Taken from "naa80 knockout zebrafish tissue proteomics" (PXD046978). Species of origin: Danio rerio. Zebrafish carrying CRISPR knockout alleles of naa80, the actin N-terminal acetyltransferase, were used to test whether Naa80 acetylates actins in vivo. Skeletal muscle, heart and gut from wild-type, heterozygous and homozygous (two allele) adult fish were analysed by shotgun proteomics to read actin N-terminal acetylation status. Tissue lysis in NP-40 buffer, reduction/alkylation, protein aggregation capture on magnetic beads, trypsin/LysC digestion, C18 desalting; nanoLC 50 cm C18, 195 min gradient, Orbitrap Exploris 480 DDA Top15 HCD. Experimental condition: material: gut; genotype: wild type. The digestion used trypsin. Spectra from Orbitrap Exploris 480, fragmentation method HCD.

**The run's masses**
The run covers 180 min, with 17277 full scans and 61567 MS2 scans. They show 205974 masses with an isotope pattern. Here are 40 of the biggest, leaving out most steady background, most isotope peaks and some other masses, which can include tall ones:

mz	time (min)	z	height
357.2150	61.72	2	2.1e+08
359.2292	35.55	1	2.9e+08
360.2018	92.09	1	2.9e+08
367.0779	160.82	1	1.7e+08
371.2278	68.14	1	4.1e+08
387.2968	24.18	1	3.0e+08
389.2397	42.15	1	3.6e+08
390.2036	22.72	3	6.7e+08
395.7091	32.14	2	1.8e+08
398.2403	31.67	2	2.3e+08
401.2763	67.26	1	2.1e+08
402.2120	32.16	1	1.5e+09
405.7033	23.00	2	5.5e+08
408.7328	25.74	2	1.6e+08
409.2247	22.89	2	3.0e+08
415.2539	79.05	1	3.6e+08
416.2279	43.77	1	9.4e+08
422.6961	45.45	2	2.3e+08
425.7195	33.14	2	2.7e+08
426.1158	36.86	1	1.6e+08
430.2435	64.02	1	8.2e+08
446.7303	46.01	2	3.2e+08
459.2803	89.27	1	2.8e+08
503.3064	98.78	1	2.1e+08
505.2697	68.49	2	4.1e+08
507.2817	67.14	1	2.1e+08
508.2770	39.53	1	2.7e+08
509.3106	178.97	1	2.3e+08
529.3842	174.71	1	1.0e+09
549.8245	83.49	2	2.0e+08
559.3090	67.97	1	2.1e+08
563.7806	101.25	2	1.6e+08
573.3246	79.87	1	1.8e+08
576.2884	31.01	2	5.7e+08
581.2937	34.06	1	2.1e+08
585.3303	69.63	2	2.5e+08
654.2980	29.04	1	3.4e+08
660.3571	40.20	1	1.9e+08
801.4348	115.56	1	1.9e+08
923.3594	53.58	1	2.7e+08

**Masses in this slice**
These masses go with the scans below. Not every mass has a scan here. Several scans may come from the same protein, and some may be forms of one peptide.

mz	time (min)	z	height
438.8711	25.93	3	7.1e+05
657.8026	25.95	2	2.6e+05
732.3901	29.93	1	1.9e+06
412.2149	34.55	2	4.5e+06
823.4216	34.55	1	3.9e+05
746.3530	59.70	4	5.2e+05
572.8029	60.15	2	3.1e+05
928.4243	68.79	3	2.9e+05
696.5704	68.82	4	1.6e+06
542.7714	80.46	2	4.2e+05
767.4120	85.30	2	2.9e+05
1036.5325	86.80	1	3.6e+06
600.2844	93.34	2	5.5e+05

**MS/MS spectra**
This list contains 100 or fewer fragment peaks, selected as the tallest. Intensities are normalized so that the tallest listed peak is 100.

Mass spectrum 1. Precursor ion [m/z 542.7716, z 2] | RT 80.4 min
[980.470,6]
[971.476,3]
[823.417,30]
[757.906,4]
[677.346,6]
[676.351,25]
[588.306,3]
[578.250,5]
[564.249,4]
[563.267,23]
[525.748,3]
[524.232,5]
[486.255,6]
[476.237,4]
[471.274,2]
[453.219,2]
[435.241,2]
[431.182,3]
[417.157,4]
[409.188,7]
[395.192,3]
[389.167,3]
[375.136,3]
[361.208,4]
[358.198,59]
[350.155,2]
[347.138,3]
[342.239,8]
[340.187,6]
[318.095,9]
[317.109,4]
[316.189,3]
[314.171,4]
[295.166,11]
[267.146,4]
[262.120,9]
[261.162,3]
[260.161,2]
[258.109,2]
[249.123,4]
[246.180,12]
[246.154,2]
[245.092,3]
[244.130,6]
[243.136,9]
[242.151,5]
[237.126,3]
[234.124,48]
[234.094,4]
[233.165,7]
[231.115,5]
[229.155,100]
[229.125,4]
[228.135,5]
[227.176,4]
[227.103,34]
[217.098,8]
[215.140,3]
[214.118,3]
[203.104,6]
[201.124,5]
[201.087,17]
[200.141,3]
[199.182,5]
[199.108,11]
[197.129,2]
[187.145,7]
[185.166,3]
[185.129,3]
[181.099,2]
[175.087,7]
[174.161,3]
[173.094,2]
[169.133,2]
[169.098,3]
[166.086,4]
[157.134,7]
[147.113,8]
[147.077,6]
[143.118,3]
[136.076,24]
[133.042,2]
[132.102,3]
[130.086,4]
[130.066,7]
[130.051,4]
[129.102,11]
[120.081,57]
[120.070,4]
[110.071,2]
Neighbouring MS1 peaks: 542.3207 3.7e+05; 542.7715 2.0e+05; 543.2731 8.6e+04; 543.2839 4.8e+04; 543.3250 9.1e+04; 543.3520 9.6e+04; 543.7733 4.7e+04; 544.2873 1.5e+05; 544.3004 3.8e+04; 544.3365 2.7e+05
Best hit: NFFISDDVK - very high, 99%
Source protein: Calreticulin (calr3b, A0A0R4IL29)
Annotated peaks:
* 229.155 = y2-NH3+
* 120.081 = imm(F)
* 234.124 = a2+
* 823.417 = y7+
* 676.351 = y6+
* 563.267 = y5+
* 246.180 = y2+
* 129.102 = y1-H2O+
* 262.120 = b2+
* 318.095 = int. SDD
* 147.113 = y1+
* 233.165 = int. FI-CO
* 409.188 = b3+
* 201.124 = int. IS
* 361.208 = y3+
* 476.237 = y4+
* 130.086 = y1-NH3+
* 261.162 = int. FI
* 245.092 = b2-NH3+

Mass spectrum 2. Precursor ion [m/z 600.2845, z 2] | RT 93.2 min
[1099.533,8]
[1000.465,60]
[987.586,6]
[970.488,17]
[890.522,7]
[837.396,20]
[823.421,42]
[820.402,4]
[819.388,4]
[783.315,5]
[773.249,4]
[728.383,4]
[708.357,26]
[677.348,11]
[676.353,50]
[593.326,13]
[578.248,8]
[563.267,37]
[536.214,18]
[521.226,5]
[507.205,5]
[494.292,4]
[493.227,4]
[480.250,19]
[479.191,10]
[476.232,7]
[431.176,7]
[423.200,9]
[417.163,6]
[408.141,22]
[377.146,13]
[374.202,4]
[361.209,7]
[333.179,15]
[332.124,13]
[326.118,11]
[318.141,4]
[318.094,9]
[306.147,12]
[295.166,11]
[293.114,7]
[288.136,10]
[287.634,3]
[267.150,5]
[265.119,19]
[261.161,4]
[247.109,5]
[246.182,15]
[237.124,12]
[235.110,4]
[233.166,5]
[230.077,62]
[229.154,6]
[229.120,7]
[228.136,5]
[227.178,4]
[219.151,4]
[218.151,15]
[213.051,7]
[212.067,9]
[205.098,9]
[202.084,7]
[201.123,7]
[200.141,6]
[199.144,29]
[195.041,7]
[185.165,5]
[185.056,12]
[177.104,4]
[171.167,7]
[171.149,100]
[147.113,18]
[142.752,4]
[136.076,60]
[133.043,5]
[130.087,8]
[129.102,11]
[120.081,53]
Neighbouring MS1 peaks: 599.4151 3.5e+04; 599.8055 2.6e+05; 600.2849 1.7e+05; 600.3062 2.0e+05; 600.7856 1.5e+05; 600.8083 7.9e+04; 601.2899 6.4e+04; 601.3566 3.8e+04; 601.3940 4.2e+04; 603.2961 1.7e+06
Relative to scan 1, this peptide measures about 115.03 Da heavier. Shared peaks include that scan's y1+, y2+, y3+, y4+, y5+, y6+ and y7+. Moved by the same mass: scan 1's b2+ to 377.146 (b3+ here).
Best hit: DNFFISDDVK - very high, 99%
Source protein: Calreticulin (calr3b, A0A0R4IL29)
Annotated peaks:
* 230.077 = b2+
* 120.081 = imm(F)
* 676.353 = y6+
* 823.421 = y7+
* 563.267 = y5+
* 147.113 = y1+
* 970.488 = y8+
* 246.182 = y2+
* 377.146 = b3+
* 129.102 = y1-H2O+
* 318.094 = int. SDD
* 212.067 = b2-H2O+
* 130.087 = y1-NH3+
* 361.209 = y3+
* 202.084 = a2+
* 213.051 = b2-NH3+
* 431.176 = int. ISDD
* 476.232 = y4+
* 229.154 = y2-NH3+
* 417.163 = int. SDDV

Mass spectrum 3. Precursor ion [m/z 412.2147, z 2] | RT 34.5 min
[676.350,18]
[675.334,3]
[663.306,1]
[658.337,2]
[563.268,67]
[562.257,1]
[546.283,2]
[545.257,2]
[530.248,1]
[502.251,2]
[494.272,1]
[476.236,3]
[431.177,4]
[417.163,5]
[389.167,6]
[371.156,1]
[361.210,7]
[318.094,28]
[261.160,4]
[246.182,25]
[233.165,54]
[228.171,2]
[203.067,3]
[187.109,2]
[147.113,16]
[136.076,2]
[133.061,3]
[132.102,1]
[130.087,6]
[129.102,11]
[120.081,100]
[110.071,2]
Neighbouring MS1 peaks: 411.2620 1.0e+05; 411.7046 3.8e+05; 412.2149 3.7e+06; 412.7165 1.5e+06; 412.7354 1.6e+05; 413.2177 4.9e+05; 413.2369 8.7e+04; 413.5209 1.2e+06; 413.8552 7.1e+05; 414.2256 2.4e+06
Against scan 1, this peptide measures about 261.11 Da lighter. Shared peaks include scan 1's y1+, y2+, y3+, y4+, y5+ and y6+.
Best hit: FISDDVK - very high, 99%
Source protein: Calreticulin (calr3b, A0A0R4IL29)
Annotated peaks:
* 120.081 = imm(F)
* 563.268 = y5+
* 233.165 = a2+
* 318.094 = int. SDD
* 246.182 = y2+
* 676.350 = y6+
* 147.113 = y1+
* 129.102 = y1-H2O+
* 361.210 = y3+
* 130.087 = y1-NH3+
* 417.163 = int. SDDV
* 261.160 = b2+
* 431.177 = int. ISDD
* 203.067 = int. SD
* 476.236 = y4+
* 228.171 = y2-H2O+
* 545.257 = y5-H2O+
* 658.337 = y6-H2O+

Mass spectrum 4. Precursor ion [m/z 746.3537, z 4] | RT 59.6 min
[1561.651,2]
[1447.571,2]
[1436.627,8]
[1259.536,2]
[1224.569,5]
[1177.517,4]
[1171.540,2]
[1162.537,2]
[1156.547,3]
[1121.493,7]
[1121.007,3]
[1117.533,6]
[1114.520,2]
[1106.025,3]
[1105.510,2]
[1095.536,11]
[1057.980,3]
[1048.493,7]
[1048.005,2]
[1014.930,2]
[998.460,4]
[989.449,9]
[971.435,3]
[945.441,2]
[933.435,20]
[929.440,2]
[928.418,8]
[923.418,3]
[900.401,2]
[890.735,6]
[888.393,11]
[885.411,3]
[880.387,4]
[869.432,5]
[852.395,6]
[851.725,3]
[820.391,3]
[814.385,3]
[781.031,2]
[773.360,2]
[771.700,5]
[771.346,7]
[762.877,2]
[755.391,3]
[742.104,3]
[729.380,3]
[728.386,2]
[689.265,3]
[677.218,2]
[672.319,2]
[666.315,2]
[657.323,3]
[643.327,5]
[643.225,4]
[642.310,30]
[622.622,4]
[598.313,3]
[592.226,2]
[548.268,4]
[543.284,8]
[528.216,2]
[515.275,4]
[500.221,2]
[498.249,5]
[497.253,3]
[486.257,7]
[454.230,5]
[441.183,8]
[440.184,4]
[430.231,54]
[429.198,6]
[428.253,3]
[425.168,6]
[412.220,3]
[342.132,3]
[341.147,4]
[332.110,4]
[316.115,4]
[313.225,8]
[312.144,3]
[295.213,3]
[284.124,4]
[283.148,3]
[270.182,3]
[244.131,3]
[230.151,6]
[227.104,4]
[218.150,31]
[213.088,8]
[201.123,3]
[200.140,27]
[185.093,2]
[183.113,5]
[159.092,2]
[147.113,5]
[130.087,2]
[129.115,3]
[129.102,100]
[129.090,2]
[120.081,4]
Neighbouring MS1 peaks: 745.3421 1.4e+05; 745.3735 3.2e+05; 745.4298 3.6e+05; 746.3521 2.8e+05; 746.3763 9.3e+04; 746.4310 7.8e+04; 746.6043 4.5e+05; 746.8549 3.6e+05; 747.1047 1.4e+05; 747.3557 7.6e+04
Best hit: AKIDDETDTKPEDWDKPENIPDPDAK - very high, 99%
Source protein: Calreticulin (calr3b, A0A0R4IL29)
Annotated peaks:
* 129.102 = y1-H2O+
* 430.231 = y4+
* 218.150 = y2+
* 642.310 = y6+
* 200.140 = b2+
* 933.435 = y16++
* 1095.536 = y10+
* 888.393 = b8+
* 989.449 = b9+
* 313.225 = b3+
* 543.284 = b5+
* 928.418 = y24+++
* 213.088 = int. PD
* 1048.493 = b18-H2O++
* 890.735 = y23+++
* 1117.533 = b10+
* 425.168 = int. PDPD
* 852.395 = y22+++
* 230.151 = int. TK
* 147.113 = y1+
* 454.230 = int. PENI
* 869.432 = y8+
* 183.113 = b2-NH3+
* 622.622 = y16+++
* 548.268 = y10++
* 227.104 = int. PE
* 284.124 = int. PDA
* 998.460 = y9+
* 341.147 = int. PEN
* 880.387 = b15++
* 244.131 = int. DK
* 971.435 = b9-H2O+
* 428.253 = b4+
* 851.725 = b22+++
* 820.391 = y14++
* 295.213 = b3-H2O+
* 201.123 = y2-NH3+
* 342.132 = int. PED
* 755.391 = y7+
* 412.220 = y4-H2O+
* 742.104 = parent-NH3++++
* 130.087 = y1-NH3+
* 185.093 = int. PD-CO
* 1105.510 = y19++
* 1114.520 = b19++
* 1048.005 = y18++
* 159.092 = imm(W)
* 762.877 = y13++
* 666.315 = int. PENIPD
* 773.360 = b7+
* 1162.537 = b20-NH3++
* 781.031 = b20+++
* 672.319 = b6+

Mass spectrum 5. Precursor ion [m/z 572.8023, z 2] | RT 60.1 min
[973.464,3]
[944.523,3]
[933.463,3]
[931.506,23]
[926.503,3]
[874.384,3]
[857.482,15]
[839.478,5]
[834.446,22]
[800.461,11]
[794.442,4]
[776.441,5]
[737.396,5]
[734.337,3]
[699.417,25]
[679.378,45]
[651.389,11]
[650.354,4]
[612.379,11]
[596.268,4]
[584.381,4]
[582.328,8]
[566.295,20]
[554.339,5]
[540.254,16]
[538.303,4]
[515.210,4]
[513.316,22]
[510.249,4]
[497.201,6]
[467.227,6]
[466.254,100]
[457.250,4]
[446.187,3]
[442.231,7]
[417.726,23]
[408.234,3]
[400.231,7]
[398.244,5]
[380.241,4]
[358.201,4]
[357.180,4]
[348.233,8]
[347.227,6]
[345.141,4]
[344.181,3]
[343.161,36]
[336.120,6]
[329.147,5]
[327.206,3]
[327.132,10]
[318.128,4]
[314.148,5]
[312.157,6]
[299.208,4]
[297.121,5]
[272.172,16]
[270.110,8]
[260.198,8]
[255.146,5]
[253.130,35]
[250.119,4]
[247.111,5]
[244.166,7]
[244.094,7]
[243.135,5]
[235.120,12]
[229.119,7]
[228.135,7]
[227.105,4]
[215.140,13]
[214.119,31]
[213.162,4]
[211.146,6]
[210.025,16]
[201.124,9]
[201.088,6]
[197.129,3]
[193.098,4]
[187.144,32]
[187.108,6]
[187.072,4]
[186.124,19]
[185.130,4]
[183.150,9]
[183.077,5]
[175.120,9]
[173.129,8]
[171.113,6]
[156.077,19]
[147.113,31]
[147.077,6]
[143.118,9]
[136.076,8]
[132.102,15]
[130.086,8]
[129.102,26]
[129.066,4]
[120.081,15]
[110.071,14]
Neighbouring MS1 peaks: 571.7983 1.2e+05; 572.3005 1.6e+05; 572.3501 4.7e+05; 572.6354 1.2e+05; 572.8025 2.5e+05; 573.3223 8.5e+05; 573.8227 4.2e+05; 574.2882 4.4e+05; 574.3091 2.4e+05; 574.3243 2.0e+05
Best hit: [Acetyl]-ASSGTSVLQPR - very high, 99%
Source protein: Host cell factor 1 (hcfc1b, A0A8M9PQY4)
Annotated peaks:
* 699.417 = y6+
* 513.316 = y4+
* 272.172 = y2+
* 857.482 = y8+
* 800.461 = y7+
* 612.379 = y5+
* 327.132 = b4-H2O+
* 175.120 = y1+
* 270.110 = b3-H2O+
* 400.231 = y3+
* 201.088 = b2+
* 839.478 = y8-H2O+
* 255.146 = y2-NH3+
* 183.077 = b2-H2O+
* 515.210 = b6-H2O+
* 345.141 = b4+
* 446.187 = b5+
* 944.523 = y9+
* 926.503 = y9-H2O+

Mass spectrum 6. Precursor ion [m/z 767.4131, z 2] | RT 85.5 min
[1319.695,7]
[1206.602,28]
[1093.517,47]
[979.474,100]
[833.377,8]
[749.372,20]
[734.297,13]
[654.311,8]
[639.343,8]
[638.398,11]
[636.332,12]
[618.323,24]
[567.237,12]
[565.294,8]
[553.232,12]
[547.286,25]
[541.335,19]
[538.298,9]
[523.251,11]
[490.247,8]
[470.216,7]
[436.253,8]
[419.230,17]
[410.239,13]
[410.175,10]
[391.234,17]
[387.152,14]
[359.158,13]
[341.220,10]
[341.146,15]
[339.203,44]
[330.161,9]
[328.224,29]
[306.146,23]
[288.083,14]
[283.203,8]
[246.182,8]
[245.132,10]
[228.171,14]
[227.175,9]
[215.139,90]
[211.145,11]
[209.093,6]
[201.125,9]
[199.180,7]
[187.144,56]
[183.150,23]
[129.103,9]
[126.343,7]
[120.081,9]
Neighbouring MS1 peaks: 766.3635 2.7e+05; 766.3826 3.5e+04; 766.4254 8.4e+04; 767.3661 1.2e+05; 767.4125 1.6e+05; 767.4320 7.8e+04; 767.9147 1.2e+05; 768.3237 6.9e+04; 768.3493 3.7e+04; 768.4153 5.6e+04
Best hit: TLILNPDQTYEVK - very high, 99%
Source protein: Calreticulin (calr3b, A0A0R4IL29)
Annotated peaks:
* 979.474 = y8+
* 215.139 = b2+
* 187.144 = a2+
* 1093.517 = y9+
* 328.224 = b3+
* 1206.602 = y10+
* 341.146 = int. PDQ
* 228.171 = y2-H2O+
* 734.297 = int. PDQTYE
* 341.220 = int. ILN
* 227.175 = int. LI
* 129.103 = y1-H2O+
* 639.343 = y5+
* 246.182 = y2+
* 199.180 = int. LI-CO
* 1319.695 = y11+

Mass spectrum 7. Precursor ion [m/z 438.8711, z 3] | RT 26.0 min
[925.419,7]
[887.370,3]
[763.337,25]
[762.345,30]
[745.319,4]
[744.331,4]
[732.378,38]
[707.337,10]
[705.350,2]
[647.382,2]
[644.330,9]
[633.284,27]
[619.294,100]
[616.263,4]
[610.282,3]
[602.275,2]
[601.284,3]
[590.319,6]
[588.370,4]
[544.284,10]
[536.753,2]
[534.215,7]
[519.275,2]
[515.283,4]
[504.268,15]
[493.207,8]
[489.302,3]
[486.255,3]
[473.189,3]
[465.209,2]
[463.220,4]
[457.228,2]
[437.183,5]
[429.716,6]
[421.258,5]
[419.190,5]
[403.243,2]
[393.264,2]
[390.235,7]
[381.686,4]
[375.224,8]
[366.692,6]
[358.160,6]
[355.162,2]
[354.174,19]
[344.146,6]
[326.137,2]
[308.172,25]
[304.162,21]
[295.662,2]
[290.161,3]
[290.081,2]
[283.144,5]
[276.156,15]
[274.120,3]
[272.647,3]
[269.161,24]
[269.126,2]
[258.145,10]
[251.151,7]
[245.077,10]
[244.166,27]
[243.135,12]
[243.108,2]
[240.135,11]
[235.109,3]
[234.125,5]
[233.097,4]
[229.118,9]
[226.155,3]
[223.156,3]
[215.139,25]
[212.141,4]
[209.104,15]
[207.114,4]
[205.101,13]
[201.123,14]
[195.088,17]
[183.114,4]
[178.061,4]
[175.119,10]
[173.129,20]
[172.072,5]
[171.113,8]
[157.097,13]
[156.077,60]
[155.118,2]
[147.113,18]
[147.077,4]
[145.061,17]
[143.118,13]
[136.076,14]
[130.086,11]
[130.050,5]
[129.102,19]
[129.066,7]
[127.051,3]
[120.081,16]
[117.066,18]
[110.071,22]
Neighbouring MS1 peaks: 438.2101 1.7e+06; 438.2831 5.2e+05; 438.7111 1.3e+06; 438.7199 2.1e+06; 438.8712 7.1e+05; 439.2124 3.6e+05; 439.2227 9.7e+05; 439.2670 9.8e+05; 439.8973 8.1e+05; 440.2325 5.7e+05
Best hit: AGNFYGDAEKDK - high, 90%
Source protein: Calreticulin (calr3b, A0A0R4IL29)
Annotated peaks:
* 129.102 = y1-H2O+
* 147.113 = y1+
* 120.081 = imm(F)
* 136.076 = imm(Y)
* 130.086 = y1-NH3+
* 390.235 = y3+
* 925.419 = y8+
* 129.066 = b2+
* 590.319 = y5+
* 381.686 = y7++
* 463.220 = y8++
* 243.108 = b3+
* 705.350 = y6+
* 519.275 = y4+
* 536.753 = y9++
* 295.662 = y5++

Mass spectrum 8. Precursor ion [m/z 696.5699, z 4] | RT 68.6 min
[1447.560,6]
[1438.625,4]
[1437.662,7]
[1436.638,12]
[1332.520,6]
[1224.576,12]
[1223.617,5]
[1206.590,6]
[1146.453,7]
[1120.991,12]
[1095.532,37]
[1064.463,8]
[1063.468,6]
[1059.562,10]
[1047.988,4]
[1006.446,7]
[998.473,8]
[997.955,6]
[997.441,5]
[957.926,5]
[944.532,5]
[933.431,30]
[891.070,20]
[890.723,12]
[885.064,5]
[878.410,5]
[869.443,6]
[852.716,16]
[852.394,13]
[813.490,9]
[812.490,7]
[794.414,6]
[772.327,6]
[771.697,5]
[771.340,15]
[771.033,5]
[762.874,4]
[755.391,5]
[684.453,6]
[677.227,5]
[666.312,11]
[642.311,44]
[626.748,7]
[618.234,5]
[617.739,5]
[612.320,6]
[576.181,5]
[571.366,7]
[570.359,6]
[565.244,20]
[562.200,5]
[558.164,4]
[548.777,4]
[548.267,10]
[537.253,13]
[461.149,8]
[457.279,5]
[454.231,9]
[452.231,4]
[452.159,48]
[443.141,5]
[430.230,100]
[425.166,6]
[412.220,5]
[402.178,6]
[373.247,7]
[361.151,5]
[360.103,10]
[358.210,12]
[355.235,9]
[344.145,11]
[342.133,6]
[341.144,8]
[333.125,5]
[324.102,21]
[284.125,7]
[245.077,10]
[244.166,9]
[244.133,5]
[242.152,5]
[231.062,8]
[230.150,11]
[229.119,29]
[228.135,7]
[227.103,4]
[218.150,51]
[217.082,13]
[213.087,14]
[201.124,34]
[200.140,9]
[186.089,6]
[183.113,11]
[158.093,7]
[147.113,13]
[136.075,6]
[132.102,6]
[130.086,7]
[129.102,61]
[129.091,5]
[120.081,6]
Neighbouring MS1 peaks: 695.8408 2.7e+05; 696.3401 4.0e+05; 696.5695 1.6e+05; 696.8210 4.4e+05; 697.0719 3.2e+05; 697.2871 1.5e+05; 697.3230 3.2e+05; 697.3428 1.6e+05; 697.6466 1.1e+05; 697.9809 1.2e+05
Against scan 4, this peptide measures about 199.14 Da lighter. Shared peaks include scan 4's y9+, y10+, y10++, y13++, y16++, y18++, y22+++ and y23+++. Moved by the same mass: scan 4's b4+ to 229.119 (b2+ here), b5+ to 344.145 (b3+ here).
Best hit: IDDETDTKPEDWDKPENIPDPDAK - very high, 99%
Source protein: Calreticulin (calr3b, A0A0R4IL29)
Annotated peaks:
* 430.230 = y4+
* 129.102 = y1-H2O+
* 218.150 = y2+
* 642.311 = y6+
* 1095.532 = y10+
* 201.124 = a2+
* 933.431 = y16++
* 229.119 = b2+
* 852.394 = y22+++
* 147.113 = y1+
* 890.723 = y23+++
* 344.145 = b3+
* 666.312 = int. PENIPD
* 548.267 = y10++
* 360.103 = int. DDE
* 200.140 = y2-H2O+
* 454.231 = int. PENI
* 998.473 = y9+
* 341.144 = int. PEN
* 461.149 = int. DDET
* 130.086 = y1-NH3+
* 284.125 = int. PDA
* 612.320 = y11++
* 425.166 = int. PDPD
* 869.443 = y8+
* 1206.590 = y11-NH3+
* 771.033 = y20+++
* 1223.617 = y11+
* 997.441 = b9-H2O+
* 755.391 = y7+
* 412.220 = y4-H2O+
* 957.926 = b16++
* 762.874 = y13++
* 1047.988 = y18++
Probably co-isolated: NAM[Oxidation]DMEIIVNPK (2+, m/z 695.84): b2+ 186.089, y2+ 244.166, b3+ 333.125, y3+ 358.210, y4+ 457.279, y5+ 570.359, y7+ 812.490

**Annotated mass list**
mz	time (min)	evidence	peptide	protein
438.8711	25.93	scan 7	AGNFYGDAEKDK	calr3b
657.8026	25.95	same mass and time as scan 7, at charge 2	AGNFYGDAEKDK	calr3b
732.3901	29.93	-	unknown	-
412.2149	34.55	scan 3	FISDDVK	calr3b
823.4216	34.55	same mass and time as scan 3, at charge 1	FISDDVK	calr3b
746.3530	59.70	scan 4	AKIDDETDTKPEDWDKPENIPDPDAK	calr3b
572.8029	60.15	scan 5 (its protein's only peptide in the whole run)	[Acetyl]-ASSGTSVLQPR	hcfc1b (rests on one peptide)
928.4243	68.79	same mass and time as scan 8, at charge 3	IDDETDTKPEDWDKPENIPDPDAK	calr3b
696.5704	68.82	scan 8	IDDETDTKPEDWDKPENIPDPDAK	calr3b
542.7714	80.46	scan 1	NFFISDDVK	calr3b
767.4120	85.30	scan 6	TLILNPDQTYEVK	calr3b
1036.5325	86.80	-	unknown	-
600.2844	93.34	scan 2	DNFFISDDVK	calr3b

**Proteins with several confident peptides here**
- Scans 1, 2, 3, 4, 6, 7 and 8: 7 peptides of Calreticulin (calr3b, A0A0R4IL29). These scans cover residues 54-65, 174-186, 224-249 and 329-338 of its 417 residues.